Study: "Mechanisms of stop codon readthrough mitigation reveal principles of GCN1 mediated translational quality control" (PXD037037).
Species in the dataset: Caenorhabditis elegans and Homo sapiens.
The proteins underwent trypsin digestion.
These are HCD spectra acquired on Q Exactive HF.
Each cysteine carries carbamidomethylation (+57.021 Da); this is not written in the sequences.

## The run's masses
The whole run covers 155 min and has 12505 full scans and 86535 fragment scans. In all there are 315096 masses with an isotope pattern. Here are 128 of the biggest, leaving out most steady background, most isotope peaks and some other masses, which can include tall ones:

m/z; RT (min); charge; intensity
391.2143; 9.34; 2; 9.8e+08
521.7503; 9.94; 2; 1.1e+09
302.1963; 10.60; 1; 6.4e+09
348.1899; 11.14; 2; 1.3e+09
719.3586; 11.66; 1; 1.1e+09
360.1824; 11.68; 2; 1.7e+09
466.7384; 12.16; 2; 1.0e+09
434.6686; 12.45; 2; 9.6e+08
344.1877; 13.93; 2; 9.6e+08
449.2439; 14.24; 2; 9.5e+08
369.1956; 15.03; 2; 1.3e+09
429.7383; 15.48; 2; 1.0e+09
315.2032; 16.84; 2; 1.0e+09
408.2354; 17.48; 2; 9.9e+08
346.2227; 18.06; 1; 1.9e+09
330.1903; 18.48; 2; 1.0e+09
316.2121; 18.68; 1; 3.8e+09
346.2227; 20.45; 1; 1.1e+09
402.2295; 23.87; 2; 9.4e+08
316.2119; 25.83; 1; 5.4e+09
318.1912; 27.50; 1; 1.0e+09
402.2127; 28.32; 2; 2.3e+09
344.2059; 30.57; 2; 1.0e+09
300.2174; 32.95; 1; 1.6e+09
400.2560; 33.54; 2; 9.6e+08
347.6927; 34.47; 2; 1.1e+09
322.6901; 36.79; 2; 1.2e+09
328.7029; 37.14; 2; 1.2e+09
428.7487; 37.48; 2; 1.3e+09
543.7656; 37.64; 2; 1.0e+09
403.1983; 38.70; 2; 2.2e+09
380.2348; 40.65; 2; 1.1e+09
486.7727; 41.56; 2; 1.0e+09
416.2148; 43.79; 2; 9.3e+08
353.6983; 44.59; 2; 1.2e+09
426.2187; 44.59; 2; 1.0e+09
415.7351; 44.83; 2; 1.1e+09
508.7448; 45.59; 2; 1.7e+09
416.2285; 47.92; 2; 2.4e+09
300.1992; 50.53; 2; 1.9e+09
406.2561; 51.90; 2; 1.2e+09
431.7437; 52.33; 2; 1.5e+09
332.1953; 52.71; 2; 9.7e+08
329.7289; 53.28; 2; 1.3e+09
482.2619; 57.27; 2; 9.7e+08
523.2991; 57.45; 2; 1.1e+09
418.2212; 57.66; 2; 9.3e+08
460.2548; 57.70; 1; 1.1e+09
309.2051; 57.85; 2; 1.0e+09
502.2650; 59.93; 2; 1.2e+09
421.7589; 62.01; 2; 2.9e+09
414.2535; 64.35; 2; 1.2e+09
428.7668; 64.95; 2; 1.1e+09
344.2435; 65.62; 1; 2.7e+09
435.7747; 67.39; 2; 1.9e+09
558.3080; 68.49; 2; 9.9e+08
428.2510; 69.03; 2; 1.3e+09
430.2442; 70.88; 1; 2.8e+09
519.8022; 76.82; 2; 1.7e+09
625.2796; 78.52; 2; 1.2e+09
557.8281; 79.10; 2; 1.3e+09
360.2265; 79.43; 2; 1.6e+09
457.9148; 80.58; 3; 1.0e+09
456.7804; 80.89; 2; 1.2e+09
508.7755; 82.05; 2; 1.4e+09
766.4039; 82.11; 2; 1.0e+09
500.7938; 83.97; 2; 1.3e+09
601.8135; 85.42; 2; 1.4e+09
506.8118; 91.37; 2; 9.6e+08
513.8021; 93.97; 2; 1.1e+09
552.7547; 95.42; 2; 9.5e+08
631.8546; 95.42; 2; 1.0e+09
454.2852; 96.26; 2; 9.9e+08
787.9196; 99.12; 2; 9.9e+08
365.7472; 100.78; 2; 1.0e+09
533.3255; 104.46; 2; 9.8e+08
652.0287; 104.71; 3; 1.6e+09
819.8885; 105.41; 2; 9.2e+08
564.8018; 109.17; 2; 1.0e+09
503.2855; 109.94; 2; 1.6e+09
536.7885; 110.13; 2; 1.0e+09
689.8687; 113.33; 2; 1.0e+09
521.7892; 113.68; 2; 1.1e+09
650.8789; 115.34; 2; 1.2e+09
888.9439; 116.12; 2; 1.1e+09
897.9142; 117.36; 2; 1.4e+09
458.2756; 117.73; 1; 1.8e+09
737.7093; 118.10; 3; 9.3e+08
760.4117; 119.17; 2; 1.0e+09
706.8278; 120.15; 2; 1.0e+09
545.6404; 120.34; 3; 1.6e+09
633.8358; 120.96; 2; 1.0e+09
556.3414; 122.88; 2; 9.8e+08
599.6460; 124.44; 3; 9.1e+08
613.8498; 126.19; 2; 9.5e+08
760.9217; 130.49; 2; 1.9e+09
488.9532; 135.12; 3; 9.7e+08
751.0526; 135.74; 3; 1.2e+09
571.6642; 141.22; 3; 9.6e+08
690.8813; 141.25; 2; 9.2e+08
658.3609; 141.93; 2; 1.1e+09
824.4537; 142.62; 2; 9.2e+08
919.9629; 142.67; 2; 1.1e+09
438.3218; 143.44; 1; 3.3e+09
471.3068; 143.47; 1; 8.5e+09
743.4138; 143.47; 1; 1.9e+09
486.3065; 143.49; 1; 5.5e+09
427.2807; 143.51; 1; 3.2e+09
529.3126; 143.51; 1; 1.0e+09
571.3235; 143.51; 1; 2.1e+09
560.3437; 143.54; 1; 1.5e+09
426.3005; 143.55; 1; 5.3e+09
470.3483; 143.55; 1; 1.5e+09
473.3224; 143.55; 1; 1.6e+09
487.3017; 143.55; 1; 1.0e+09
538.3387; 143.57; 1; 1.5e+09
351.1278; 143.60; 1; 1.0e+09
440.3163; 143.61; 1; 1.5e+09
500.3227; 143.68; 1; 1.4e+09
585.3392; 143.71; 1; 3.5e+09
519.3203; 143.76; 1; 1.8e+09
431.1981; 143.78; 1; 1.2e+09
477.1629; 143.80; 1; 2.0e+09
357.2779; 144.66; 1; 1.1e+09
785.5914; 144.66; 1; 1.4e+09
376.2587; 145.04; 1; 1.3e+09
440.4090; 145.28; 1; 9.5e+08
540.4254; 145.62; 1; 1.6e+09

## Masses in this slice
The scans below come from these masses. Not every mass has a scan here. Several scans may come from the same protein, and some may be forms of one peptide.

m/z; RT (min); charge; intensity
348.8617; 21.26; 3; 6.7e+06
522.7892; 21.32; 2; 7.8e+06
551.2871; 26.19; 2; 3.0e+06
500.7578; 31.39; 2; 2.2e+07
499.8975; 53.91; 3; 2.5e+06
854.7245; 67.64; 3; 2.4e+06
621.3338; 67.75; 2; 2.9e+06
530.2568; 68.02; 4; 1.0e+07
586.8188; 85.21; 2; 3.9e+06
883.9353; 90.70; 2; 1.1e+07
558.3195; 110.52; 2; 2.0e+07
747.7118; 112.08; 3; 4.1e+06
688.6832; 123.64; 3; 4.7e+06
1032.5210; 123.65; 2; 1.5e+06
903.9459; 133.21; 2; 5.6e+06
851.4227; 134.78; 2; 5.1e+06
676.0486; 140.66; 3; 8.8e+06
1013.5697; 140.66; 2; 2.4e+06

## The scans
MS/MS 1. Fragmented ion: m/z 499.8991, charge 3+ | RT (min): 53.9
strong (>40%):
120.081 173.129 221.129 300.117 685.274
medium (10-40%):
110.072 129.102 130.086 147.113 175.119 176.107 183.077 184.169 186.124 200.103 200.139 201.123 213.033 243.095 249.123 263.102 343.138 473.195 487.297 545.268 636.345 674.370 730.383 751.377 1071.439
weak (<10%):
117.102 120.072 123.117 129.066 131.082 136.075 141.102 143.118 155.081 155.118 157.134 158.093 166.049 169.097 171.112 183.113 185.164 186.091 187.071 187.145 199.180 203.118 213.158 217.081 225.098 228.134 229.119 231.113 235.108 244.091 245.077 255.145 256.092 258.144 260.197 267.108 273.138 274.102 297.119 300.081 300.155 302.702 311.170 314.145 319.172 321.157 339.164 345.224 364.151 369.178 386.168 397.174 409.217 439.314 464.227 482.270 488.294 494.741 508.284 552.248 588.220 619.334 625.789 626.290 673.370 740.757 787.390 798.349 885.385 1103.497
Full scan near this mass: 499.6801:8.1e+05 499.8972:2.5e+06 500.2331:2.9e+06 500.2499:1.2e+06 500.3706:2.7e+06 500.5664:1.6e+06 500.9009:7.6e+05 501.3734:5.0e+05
Proposed peptides:
#1 AQNLGESLPDCHR(cit) | 0.40
#2 other | 0.60
From: Spectrin beta chain (unc-70, E0AHA7), if the peptide is right
Labelled peaks:
- 685.274: y5
- 110.072: imm(H)
- 343.138: y5^2
- 200.103: b2
- 473.195: y3
- 183.077: b2-NH3
- 1071.439: y9
- 588.220: y4
- 314.145: b3
- 885.385: y7
- 409.217: b4-H2O
- 297.119: b3-NH3
- 158.093: y1-H2O
- 798.349: y6

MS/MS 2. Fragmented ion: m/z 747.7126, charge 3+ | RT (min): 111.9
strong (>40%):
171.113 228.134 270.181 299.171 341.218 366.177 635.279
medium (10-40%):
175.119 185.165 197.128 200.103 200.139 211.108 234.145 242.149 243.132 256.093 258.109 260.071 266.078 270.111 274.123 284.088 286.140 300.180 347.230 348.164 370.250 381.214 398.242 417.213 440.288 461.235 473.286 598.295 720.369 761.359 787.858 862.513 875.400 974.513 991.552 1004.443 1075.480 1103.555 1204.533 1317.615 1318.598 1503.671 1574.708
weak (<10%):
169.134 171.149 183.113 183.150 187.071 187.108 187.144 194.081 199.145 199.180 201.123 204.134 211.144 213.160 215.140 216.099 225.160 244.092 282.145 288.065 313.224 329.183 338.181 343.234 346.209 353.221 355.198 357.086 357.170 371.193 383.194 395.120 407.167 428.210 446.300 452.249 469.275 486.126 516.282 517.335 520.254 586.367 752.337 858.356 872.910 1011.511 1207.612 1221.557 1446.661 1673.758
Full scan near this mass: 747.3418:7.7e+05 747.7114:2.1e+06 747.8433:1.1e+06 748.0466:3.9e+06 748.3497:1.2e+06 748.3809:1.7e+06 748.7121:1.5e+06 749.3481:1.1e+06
Proposed peptides:
#1 VQAVVAVAGELEAENYHDQAK | 0.99
From: Spectrin beta chain (unc-70, E0AHA7)
Labelled peaks:
- 228.134: b2
- 299.171: b3
- 270.181: internal AVV
- 341.218: internal AVVA
- 1204.533: y10
- 1075.480: y9
- 211.108: b2-NH3
- 1574.708: y14
- 598.295: y5
- 1503.671: y13
- 398.242: b4
- 258.109: internal AGE
- 875.400: y7
- 1317.615: y11
- 1004.443: y8
- 461.235: y4
- 787.858: y14^2
- 242.149: internal AVA
- 761.359: y6
- 200.139: a2
- 381.214: b4-NH3
- 282.145: b3-NH3
- 201.123: y2-NH3
- 1446.661: y12
- 329.183: y3-NH3
- 752.337: y13^2
- 371.193: internal AGEL
- 872.910: y16^2
- 346.209: y3

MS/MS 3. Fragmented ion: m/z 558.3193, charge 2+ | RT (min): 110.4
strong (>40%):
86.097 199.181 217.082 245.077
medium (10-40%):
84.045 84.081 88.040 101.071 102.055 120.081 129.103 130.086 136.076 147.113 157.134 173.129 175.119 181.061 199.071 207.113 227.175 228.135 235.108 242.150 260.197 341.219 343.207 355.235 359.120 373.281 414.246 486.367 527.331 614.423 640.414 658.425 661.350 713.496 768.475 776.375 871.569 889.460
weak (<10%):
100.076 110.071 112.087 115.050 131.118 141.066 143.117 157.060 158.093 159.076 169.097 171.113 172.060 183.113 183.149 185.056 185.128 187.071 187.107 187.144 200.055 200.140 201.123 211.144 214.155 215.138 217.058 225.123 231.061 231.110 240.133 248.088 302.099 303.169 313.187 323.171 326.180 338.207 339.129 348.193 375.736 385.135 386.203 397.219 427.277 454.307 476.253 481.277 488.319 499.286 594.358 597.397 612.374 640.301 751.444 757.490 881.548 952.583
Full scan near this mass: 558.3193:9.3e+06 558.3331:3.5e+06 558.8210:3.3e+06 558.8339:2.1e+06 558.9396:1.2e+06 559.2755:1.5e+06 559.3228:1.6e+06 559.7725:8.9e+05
Proposed peptides:
#1 DEGTVQLLLK | 0.99
From: Spectrin beta chain (unc-70, E0AHA7)
Labelled peaks:
- 86.097: imm(L/I)
- 217.082: a2
- 245.077: b2
- 147.113: y1
- 871.569: y8
- 129.103: y1-H2O
- 260.197: y2
- 130.086: y1-NH3
- 341.219: internal VQL
- 101.071: imm(Q)
- 102.055: imm(E)
- 84.045: imm(E-H2O)
- 88.040: a1
- 614.423: y5
- 373.281: y3
- 84.081: imm(K-NH3)
- 486.367: y4
- 355.235: internal QLL
- 713.496: y6
- 385.135: b4-H2O
- 302.099: b3
- 597.397: y5-NH3
- 386.203: internal GTVQ
- 427.277: y8-H2O^2
Apparently also in the isolation window: YALQLIAPAR (2+, m/z 558.33): y1 175.119, b2 235.108, y3 343.207, b3 348.193, y4 414.246, b4 476.253, y5 527.331, y6 640.414, y7 768.475

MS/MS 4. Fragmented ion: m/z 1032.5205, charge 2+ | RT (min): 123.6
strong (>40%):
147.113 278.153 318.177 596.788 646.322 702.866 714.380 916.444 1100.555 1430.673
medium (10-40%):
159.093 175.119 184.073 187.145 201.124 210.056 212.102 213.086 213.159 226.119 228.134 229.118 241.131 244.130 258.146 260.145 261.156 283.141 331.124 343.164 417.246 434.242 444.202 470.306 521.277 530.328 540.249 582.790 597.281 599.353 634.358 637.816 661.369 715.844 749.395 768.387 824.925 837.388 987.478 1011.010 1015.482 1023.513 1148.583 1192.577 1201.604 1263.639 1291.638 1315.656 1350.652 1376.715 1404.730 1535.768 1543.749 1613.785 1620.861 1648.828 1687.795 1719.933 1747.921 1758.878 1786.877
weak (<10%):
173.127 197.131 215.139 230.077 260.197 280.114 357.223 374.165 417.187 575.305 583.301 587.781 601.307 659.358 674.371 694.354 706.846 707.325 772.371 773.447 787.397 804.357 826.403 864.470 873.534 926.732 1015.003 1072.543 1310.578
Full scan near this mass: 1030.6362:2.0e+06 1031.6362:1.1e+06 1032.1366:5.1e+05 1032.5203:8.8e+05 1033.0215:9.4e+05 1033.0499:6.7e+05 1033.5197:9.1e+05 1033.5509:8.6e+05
Proposed peptides:
#1 TRVLEDSDALTNDLSGVMK | 0.99
From: Spectrin beta chain (unc-70, E0AHA7)
Labelled peaks:
- 278.153: y2
- 147.113: y1
- 1430.673: b13
- 916.444: b8
- 714.380: b6
- 1100.555: b10
- 521.277: y5
- 434.242: y4
- 634.358: y6
- 987.478: b9
- 715.844: b13^2
- 1687.795: b16
- 599.353: b5
- 201.124: internal LS
- 1350.652: y13
- 1023.513: p-H2O^2
- 1201.604: b11
- 1786.877: b17
- 1758.878: a17
- 331.124: internal TND
- 241.131: b2-NH3
- 258.146: internal LSG
- 244.130: internal SGV
- 1263.639: y12
- 1148.583: y11
- 213.159: internal VL
- 226.119: internal SGV-H2O
- 1315.656: b12
- 229.118: internal DL
- 1613.785: b15-NH3
- 749.395: y7
- 470.306: b4
- 260.145: y2-H2O
- 1543.749: b14
- 187.145: internal LT-CO
- 215.139: internal LT
- 707.325: b13-NH3^2
- 357.223: b3
- 772.371: b14^2
- 601.307: b11^2
- 230.077: internal ND
- 173.127: internal LS-CO
- 706.846: b13-H2O^2
Apparently also in the isolation window: ELRDHADQNIVIMLVGNK (2+, m/z 1033.05): y2 261.156, y3 318.177, y4 417.246, y5 530.328, y6 661.369, b7 837.388, b11 1291.638, b12 1404.730, b13 1535.768, b15 1747.921

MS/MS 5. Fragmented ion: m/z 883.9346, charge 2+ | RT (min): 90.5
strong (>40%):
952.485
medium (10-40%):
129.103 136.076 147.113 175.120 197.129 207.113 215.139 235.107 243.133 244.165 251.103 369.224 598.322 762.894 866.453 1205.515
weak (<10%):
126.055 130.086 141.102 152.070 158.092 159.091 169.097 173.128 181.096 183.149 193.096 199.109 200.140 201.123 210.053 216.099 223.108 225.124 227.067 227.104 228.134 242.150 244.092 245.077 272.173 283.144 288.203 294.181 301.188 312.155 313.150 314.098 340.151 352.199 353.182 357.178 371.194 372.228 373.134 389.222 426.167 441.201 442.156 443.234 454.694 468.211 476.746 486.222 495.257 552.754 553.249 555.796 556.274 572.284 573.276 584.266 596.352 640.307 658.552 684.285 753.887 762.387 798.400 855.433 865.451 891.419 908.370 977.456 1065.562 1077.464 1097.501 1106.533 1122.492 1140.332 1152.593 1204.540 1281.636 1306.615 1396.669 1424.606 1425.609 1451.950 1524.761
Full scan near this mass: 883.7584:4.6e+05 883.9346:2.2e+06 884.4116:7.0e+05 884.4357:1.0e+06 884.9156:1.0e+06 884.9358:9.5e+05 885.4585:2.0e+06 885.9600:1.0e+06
Proposed peptides:
#1 ELQDESIPGSDNIPPR | 0.99
From: Spectrin beta chain (unc-70, E0AHA7)
Labelled peaks:
- 952.485: y9
- 369.224: y3
- 215.139: a2
- 175.120: y1
- 243.133: b2
- 1152.593: y11
- 353.182: b3-H2O
- 225.124: b2-H2O
- 584.266: internal PGSDNI
- 596.352: y5
- 1396.669: y13
- 1065.562: y10
- 468.211: b4-H2O
- 357.178: internal LQD
- 352.199: y3-NH3
- 371.194: b3
- 684.285: b6-H2O
- 373.134: internal QDE
- 798.400: y7
- 855.433: y8
- 1281.636: y12
- 476.746: y9^2
- 486.222: b4
- 272.173: y2
- 158.092: y1-NH3

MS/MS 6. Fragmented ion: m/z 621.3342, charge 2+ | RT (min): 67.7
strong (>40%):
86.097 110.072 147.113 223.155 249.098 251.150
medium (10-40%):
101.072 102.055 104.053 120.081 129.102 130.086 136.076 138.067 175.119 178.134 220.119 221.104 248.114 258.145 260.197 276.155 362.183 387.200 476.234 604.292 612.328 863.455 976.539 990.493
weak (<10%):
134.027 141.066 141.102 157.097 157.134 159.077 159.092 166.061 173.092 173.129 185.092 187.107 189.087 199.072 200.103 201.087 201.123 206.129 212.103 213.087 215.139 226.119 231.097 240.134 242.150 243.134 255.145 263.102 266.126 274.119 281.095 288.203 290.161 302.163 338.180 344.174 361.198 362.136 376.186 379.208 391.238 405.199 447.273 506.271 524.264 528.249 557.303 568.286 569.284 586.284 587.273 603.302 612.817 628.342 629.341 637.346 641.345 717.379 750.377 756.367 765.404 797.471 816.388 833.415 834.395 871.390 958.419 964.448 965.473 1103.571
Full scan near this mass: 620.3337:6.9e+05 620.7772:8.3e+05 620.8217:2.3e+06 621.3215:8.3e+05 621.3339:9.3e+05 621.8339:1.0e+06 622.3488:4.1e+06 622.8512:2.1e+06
Proposed peptides:
#1 QHLIETEMIK | 0.99
From: Spectrin beta chain (unc-70, E0AHA7)
Labelled peaks:
- 110.072: imm(H)
- 249.098: b2-NH3
- 147.113: y1
- 86.097: imm(L/I)
- 129.102: y1-H2O
- 130.086: y1-NH3
- 362.183: b3-NH3
- 248.114: b2-H2O
- 102.055: imm(E)
- 863.455: y7
- 260.197: y2
- 976.539: y8
- 104.053: imm(M)
- 101.072: a1
- 612.328: p-H2O^2
- 266.126: b2
- 750.377: y6
- 833.415: b7-H2O
- 391.238: y3
- 964.448: b8-H2O
- 361.198: b3-H2O
- 557.303: y9^2
- 215.139: internal IE-CO
- 379.208: b3
- 362.136: internal TEM
- 612.817: p-NH3^2
- 231.097: internal ET
- 834.395: b7-NH3
- 302.163: b5-H2O^2
- 213.087: internal ET-H2O
- 243.134: internal IE
Apparently also in the isolation window: HLSWLQAEEK (2+, m/z 620.82): b2 251.150, y2 276.155, b3 338.180, y3 405.199, y4 476.234, b4 524.264, y5 604.292, b5 637.346, y6 717.379, b6 765.404, y8 990.493, y9 1103.571

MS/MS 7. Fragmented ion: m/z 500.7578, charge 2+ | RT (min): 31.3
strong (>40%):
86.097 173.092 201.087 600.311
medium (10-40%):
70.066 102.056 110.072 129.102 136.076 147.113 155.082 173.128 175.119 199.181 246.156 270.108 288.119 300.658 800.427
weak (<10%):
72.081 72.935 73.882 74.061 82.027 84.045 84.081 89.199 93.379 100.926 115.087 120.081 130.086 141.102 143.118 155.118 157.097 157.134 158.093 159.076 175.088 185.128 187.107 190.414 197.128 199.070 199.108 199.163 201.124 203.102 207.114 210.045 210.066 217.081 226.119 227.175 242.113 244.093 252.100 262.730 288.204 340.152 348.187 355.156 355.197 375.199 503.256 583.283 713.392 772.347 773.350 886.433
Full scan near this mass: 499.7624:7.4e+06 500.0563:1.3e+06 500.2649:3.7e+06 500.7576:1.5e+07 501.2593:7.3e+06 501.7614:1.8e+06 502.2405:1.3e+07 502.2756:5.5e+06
Proposed peptides:
#1 AESLPQEAR | 0.99
From: Spectrin beta chain (unc-70, E0AHA7)
Labelled peaks:
- 600.311: y5
- 86.097: imm(L/I)
- 201.087: b2
- 173.092: a2
- 270.108: b3-H2O
- 800.427: y7
- 300.658: y5^2
- 288.119: b3
- 173.128: internal SL-CO
- 70.066: imm(P)
- 175.119: y1
- 246.156: y2
- 102.056: imm(E)
- 713.392: y6
- 226.119: internal PQ
- 583.283: y5-NH3
- 199.070: internal ES-H2O
- 503.256: y4
- 375.199: y3
- 84.045: imm(E-H2O)
- 158.093: y1-NH3
- 217.081: internal ES
- 201.124: internal SL

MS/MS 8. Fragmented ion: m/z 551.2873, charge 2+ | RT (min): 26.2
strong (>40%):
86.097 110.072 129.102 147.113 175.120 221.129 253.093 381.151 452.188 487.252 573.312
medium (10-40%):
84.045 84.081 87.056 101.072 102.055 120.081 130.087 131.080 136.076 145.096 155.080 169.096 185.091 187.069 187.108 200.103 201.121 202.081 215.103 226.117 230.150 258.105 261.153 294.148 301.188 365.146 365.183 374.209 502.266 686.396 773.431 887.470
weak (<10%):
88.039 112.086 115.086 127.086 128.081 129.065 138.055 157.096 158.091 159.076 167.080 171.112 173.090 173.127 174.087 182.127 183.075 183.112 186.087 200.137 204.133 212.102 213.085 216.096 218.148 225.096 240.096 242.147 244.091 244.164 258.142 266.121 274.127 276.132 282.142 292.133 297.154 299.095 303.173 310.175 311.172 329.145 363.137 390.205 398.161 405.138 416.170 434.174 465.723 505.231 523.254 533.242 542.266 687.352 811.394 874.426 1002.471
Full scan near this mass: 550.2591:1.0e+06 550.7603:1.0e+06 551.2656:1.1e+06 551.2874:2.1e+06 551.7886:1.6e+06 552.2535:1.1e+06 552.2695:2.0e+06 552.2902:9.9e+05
Proposed peptides:
#1 VN(deam)NSIAQAQR | 0.99
From: Spectrin beta chain (unc-70, E0AHA7)
Labelled peaks:
- 573.312: y5
- 175.120: y1
- 86.097: imm(L/I)
- 101.072: imm(Q)
- 84.045: imm(Q-NH3)
- 215.103: b2
- 686.396: y6
- 87.056: imm(N)
- 187.108: a2
- 773.431: y7
- 887.470: y8
- 502.266: y4
- 374.209: y3
- 398.161: b4-H2O
- 158.091: y1-NH3
- 303.173: y2
- 112.086: imm(R-NH3)
- 416.170: b4
- 329.145: b3

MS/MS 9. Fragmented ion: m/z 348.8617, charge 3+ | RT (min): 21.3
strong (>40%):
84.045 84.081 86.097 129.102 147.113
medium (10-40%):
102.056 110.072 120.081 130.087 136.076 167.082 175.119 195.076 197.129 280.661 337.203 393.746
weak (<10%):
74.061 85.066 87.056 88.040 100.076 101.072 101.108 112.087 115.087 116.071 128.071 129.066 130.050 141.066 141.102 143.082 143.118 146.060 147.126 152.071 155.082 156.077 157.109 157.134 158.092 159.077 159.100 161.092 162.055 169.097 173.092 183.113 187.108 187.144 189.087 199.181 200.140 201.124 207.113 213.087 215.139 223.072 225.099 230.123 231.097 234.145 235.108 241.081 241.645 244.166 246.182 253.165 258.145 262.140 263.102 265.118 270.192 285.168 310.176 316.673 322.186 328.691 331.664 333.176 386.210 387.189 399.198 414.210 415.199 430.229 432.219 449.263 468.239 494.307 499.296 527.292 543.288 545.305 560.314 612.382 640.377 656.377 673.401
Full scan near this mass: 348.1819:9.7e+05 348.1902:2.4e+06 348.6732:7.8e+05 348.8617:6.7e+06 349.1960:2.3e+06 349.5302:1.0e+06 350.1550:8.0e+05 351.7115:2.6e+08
Proposed peptides:
#1 EELIRQEK | 0.95
From: Spectrin beta chain (unc-70, E0AHA7)
Labelled peaks:
- 86.097: imm(L/I)
- 129.102: y1-H2O
- 84.045: imm(E-H2O)
- 84.081: imm(K-NH3)
- 147.113: y1
- 130.087: y1-NH3
- 337.203: y5^2
- 102.056: a1
- 280.661: y4^2
- 393.746: y6^2
- 74.061: y1^2
- 241.081: b2-H2O
- 560.314: y4
- 449.263: y7-H2O^2
- 543.288: y4-NH3
- 527.292: internal IRQE
- 101.072: imm(Q)
- 112.087: imm(R-NH3)
- 414.210: internal RQE
- 258.145: y2-H2O
- 673.401: y5
- 328.691: y5-NH3^2
- 387.189: y3-NH3
- 656.377: y5-NH3
- 231.097: a2
- 101.108: imm(K)

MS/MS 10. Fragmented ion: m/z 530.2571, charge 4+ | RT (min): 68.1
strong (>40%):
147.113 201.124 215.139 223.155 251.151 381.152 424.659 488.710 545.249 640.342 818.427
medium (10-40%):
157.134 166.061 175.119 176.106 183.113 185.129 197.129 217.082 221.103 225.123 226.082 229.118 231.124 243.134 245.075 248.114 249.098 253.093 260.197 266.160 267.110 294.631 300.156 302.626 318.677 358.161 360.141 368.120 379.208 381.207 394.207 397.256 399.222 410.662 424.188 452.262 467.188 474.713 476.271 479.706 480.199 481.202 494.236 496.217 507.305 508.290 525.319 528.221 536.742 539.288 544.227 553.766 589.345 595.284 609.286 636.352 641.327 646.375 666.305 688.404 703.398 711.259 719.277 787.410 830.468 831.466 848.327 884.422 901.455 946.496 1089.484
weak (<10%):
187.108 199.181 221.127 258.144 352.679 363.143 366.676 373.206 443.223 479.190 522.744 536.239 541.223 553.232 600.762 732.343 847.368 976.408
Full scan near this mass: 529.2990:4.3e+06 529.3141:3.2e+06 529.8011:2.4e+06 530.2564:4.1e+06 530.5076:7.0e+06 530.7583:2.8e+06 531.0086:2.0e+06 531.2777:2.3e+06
Proposed peptides:
#1 KHDDVHDELQNFDQHIK | 0.99
From: Spectrin beta chain (unc-70, E0AHA7)
Labelled peaks:
- 488.710: b8^2
- 545.249: b9^2
- 640.342: y5
- 147.113: y1
- 381.152: internal DQH
- 424.188: b7^2
- 260.197: y2
- 481.202: internal VHDE
- 508.290: y4-NH3
- 368.120: internal HDD
- 397.256: y3
- 787.410: y6
- 480.199: b8-NH3^2
- 609.286: b10^2
- 467.188: internal HDDV
- 496.217: b4
- 901.455: y7
- 494.236: internal DQHI
- 525.319: y4
- 379.208: internal QHI
- 884.422: y7-NH3
- 266.160: b2
- 358.161: b6-NH3^2
- 528.221: internal FDQH
- 666.305: b11^2
- 595.284: b5
- 507.305: y4-H2O
- 536.742: b9-NH3^2
- 1089.484: b9
- 394.207: y6^2
- 479.706: b8-H2O^2
- 536.239: b9-H2O^2
- 600.762: b10-NH3^2
- 732.343: b6
- 976.408: b8
- 847.368: b7
- 366.676: b6^2
- 479.190: b4-NH3

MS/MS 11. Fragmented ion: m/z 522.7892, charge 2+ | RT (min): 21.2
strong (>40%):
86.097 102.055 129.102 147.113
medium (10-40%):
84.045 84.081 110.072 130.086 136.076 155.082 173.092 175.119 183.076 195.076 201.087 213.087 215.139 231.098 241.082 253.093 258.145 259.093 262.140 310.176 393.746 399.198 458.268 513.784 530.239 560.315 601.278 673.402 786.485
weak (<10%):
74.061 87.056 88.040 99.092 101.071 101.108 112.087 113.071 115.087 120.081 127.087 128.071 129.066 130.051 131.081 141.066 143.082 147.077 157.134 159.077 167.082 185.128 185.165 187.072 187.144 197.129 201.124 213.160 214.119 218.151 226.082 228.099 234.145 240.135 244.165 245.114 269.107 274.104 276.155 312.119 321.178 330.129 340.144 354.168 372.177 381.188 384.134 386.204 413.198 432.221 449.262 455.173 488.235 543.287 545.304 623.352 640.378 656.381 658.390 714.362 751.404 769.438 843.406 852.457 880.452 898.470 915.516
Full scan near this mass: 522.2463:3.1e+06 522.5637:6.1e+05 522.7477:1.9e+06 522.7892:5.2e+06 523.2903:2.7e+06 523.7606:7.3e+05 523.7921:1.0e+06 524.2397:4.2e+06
The same neutral mass as scan 9, at another charge and at about the same time. Shared peaks include scan 9's y1, y4, y5 and y6^2.
Proposed peptides:
#1 EELIRQEK | 0.99
From: Spectrin beta chain (unc-70, E0AHA7)
Labelled peaks:
- 86.097: imm(L/I)
- 147.113: y1
- 102.055: a1
- 129.102: y1-H2O
- 84.081: imm(K-NH3)
- 513.784: p-H2O^2
- 130.086: y1-NH3
- 231.098: a2
- 259.093: b2
- 84.045: imm(E-H2O)
- 786.485: y6
- 393.746: y6^2
- 241.082: b2-H2O
- 673.402: y5
- 560.315: y4
- 458.268: y7^2
- 258.145: y2-H2O
- 101.071: imm(Q)
- 898.470: b7
- 543.287: y4-NH3
- 449.262: y7-H2O^2
- 354.168: b3-H2O
- 386.204: y3-H2O
- 372.177: b3
- 623.352: b5-H2O
- 276.155: y2
- 880.452: b7-H2O
- 101.108: imm(K)
- 112.087: imm(R-NH3)
- 751.404: b6-H2O

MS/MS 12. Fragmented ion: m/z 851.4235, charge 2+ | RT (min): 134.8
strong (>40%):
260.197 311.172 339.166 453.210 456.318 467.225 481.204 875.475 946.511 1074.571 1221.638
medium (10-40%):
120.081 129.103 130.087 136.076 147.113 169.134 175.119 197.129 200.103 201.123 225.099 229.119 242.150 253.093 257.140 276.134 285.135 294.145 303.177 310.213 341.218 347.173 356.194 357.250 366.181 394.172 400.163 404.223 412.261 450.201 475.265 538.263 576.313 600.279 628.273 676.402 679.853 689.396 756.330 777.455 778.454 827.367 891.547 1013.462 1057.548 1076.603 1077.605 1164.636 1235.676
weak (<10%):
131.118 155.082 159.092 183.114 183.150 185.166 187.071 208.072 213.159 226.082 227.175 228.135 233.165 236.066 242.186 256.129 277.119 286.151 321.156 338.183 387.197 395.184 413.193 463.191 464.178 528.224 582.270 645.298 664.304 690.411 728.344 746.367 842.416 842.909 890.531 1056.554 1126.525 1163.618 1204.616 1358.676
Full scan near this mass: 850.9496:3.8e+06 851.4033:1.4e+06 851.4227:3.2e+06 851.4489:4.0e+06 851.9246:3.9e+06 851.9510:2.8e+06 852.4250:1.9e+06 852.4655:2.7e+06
Proposed peptides:
#1 DLDHFQAWLTATQR | 0.99
From: Spectrin beta chain (unc-70, E0AHA7)
Labelled peaks:
- 1074.571: y9
- 1221.638: y10
- 481.204: b4
- 946.511: y8
- 875.475: y7
- 453.210: a4
- 120.081: imm(F)
- 576.313: y5
- 689.396: y6
- 175.119: y1
- 628.273: b5
- 201.123: a2
- 600.279: a5
- 756.330: b6
- 827.367: b7
- 679.853: y11^2
- 475.265: y4
- 1057.548: y9-NH3
- 229.119: b2
- 347.173: internal FQA
- 404.223: y3
- 400.163: internal DHF
- 303.177: y2
- 842.909: p-NH3^2
- 1126.525: b9
- 528.224: internal DHFQ
- 1056.554: y9-H2O
- 159.092: imm(W)
- 387.197: y3-NH3
- 463.191: b4-H2O
- 413.193: internal HFQ
- 1204.616: y10-NH3
- 286.151: y2-NH3
- 842.416: p-H2O^2

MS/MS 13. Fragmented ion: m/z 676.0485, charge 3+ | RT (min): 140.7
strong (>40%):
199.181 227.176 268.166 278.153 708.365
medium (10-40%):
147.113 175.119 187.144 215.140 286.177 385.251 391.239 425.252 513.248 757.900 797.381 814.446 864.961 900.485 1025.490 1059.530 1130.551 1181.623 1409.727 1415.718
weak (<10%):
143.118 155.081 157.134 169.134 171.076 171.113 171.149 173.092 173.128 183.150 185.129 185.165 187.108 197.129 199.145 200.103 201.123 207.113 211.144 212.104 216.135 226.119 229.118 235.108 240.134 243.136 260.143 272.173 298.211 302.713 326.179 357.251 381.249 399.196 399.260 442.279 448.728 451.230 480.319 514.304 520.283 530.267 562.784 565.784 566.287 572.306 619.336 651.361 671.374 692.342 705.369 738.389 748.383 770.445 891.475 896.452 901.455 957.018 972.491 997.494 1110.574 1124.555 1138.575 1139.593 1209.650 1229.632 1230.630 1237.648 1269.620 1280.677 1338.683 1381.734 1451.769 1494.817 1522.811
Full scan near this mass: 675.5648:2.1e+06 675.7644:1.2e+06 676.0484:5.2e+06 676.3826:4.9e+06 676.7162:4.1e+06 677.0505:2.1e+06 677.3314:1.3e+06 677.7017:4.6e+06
Proposed peptides:
#1 LLATLVPGRDIEEVEIMK | 0.99
From: Spectrin beta chain (unc-70, E0AHA7)
Labelled peaks:
- 199.181: a2
- 227.176: b2
- 278.153: y2
- 708.365: y12^2
- 268.166: internal LAT-H2O
- 900.485: y16^2
- 147.113: y1
- 757.900: y13^2
- 215.140: internal TL
- 864.961: y15^2
- 286.177: internal LAT
- 1415.718: y12
- 391.239: y3
- 187.144: internal TL-CO
- 814.446: y14^2
- 520.283: y4
- 381.249: b4-H2O
- 201.123: internal DI-CO
- 197.129: internal VP
- 298.211: b3
- 185.129: internal LA
- 619.336: y5
- 173.092: internal AT
- 229.118: internal DI
- 972.491: y8-H2O
- 169.134: internal VP-CO
- 243.136: internal IE
- 891.475: y16-H2O^2
- 399.260: b4
- 260.143: y2-H2O
- 957.018: y17^2
- 155.081: internal PG
- 157.134: internal LA-CO
- 748.383: y6

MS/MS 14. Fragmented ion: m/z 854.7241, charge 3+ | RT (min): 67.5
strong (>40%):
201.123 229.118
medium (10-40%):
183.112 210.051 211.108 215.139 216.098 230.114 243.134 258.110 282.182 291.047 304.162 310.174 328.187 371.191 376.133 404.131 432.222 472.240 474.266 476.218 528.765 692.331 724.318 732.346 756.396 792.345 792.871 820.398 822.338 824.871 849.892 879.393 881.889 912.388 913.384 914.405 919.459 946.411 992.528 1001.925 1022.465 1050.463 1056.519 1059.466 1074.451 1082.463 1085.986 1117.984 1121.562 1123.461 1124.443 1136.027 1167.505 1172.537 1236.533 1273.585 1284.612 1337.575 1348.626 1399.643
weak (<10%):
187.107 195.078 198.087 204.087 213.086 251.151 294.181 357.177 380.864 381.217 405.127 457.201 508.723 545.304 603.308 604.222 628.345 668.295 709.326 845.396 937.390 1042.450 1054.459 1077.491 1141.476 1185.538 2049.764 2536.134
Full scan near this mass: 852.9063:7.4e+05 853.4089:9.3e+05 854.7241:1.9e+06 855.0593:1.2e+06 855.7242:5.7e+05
Proposed peptides:
#1 EVVAGSQENGQDYEHVQM(ox)LQER | 0.99
From: Spectrin beta chain (unc-70, E0AHA7)
Labelled peaks:
- 229.118: b2
- 201.123: a2
- 328.187: b3
- 822.338: b15^2
- 310.174: b3-H2O
- 1050.463: y18-CH4SO^2
- 820.398: y6
- 304.162: y2
- 1082.463: y18^2
- 881.889: y14^2
- 732.346: y11^2
- 946.411: y15^2
- 1117.984: y19^2
- 1085.986: y19-CH4SO^2
- 216.098: internal SQ
- 919.459: y7
- 1056.519: y8
- 756.396: y6-CH4SO
- 1348.626: y10
- 824.871: y13^2
- 432.222: y3
- 211.108: b2-H2O
- 992.528: y8-CH4SO
- 849.892: y14-CH4SO^2
- 692.331: y5
- 1167.505: y20^2
- 1121.562: y9-CH4SO
- 792.871: y13-CH4SO^2
- 914.405: b9
- 528.765: y8^2
- 1001.925: y16-NH3^2
- 381.217: b4-H2O
- 545.304: y4
- 1185.538: b21-H2O^2
- 198.087: internal SQ-H2O
Apparently also in the isolation window: LEQTLDEM(ox)EEAVER (2+, m/z 854.39): b2 243.134, b3 371.191, b4 472.240, y4 474.266, y5 603.308, y10 1236.533, y11 1337.575

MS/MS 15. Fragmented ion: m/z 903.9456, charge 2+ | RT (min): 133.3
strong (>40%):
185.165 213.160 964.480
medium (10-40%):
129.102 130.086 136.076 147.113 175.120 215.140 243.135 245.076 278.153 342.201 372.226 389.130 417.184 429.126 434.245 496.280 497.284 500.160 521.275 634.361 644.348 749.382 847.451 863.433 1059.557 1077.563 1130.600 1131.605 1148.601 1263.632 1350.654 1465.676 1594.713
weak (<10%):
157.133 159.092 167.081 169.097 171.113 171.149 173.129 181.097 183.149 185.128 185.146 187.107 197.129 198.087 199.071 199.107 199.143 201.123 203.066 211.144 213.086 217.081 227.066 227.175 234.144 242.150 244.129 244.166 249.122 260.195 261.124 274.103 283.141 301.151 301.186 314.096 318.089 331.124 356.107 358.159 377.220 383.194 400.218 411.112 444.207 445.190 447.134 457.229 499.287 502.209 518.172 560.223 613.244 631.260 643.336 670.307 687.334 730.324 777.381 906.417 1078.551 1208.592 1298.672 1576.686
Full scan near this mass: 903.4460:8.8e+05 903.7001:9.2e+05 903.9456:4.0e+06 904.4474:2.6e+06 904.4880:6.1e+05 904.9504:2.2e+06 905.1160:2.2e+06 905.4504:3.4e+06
Compared with scan 4, this peptide measures about 257.15 Da lighter. Shared peaks include scan 4's y2, y4, y5, y6, y7, y11, y12 and y13. Shifted by that mass: that scan's b4 to 213.160 (b2 here), b5 to 342.201 (b3 here), b6 to 457.229 (b4 here), b9 to 730.324 (b7 here).
Proposed peptides:
#1 VLEDSDALTNDLSGVMK | 0.99
From: Spectrin beta chain (unc-70, E0AHA7)
Labelled peaks:
- 185.165: a2
- 213.160: b2
- 964.480: y9
- 278.153: y2
- 1077.563: y10
- 521.275: y5
- 147.113: y1
- 863.433: y8
- 434.245: y4
- 1148.601: y11
- 1465.676: y14
- 634.361: y6
- 129.102: y1-H2O
- 1594.713: y15
- 243.135: internal LE
- 749.382: y7
- 1263.632: y12
- 1350.654: y13
- 215.140: internal LT
- 1131.605: y11-H2O 13C
- 245.076: internal ED
- 1130.600: y11-H2O
- 389.130: internal DSDA
- 130.086: y1-NH3
- 1059.557: y10-H2O
- 342.201: b3
- 358.159: internal LED
- 157.133: internal AL-CO
- 377.220: y3
- 457.229: b4
- 331.124: internal TND
- 274.103: internal SDA
- 447.134: internal EDSD
- 185.128: internal AL
- 173.129: internal LS-CO
- 400.218: internal ALTN
- 197.129: internal LT-H2O
- 227.066: internal ED-H2O
- 730.324: b7
- 201.123: internal LS
- 217.081: internal ED-CO
- 444.207: internal LTND
- 203.066: internal DS
- 261.124: y2-NH3
- 445.190: internal LEDS
- 244.129: internal SGV

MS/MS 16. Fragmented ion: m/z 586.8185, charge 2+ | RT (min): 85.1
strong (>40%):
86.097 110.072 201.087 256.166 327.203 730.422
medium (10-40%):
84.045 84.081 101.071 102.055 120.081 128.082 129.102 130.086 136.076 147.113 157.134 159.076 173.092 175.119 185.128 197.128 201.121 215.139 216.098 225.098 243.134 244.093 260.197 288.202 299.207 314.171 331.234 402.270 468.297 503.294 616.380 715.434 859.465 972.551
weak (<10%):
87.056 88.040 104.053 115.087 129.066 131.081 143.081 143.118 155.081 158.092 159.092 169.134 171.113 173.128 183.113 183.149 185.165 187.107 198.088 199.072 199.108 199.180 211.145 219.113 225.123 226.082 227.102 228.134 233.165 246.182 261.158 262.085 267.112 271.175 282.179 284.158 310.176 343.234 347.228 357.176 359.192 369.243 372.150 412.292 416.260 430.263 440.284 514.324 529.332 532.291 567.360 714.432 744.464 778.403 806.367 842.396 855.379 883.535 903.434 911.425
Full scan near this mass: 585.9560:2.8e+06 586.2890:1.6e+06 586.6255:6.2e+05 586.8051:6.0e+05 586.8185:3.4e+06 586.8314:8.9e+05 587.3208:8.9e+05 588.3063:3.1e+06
Proposed peptides:
#1 AELENLSQLR | 0.99
From: Spectrin beta chain (unc-70, E0AHA7)
Labelled peaks:
- 86.097: imm(L/I)
- 201.087: b2
- 730.422: y6
- 173.092: a2
- 175.119: y1
- 503.294: y4
- 859.465: y7
- 102.055: imm(E)
- 972.551: y8
- 101.071: imm(Q)
- 616.380: y5
- 84.045: imm(E-H2O)
- 314.171: b3
- 288.202: y2
- 357.176: internal LEN
- 416.260: y3
- 87.056: imm(N)
- 158.092: y1-NH3
- 271.175: y2-NH3

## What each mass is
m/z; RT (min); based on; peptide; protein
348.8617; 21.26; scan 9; EELIRQEK; unc-70
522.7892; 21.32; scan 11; EELIRQEK; unc-70
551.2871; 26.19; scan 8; VN(deam)NSIAQAQR; unc-70
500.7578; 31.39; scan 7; AESLPQEAR; unc-70
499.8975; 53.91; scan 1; AQNLGESLPDCHR(cit) (only a guess); unc-70, if the peptide is right
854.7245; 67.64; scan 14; EVVAGSQENGQDYEHVQM(ox)LQER; unc-70
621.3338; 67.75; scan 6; QHLIETEMIK; unc-70
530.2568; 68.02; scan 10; KHDDVHDELQNFDQHIK; unc-70
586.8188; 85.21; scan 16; AELENLSQLR; unc-70
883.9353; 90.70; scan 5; ELQDESIPGSDNIPPR; unc-70
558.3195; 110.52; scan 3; DEGTVQLLLK; unc-70
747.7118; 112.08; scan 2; VQAVVAVAGELEAENYHDQAK; unc-70
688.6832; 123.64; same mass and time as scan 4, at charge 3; TRVLEDSDALTNDLSGVMK; unc-70
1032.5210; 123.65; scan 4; TRVLEDSDALTNDLSGVMK; unc-70
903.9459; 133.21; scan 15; VLEDSDALTNDLSGVMK; unc-70
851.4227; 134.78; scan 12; DLDHFQAWLTATQR; unc-70
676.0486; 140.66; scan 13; LLATLVPGRDIEEVEIMK; unc-70
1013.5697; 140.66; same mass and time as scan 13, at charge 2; LLATLVPGRDIEEVEIMK; unc-70

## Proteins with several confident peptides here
- Scans 2, 3, 4, 5, 6, 7, 8, 9, 10, 11, 12, 13, 14, 15 and 16: 14 peptides of Spectrin beta chain (unc-70, E0AHA7). These scans cover residues 467-474, 533-553, 639-648, 762-777, 834-860, 866-874, 891-900, 930-947, 1034-1052, 1129-1142, 1481-1490 and 1777-1798 of its 2326 residues. Scan 1 may belong here too.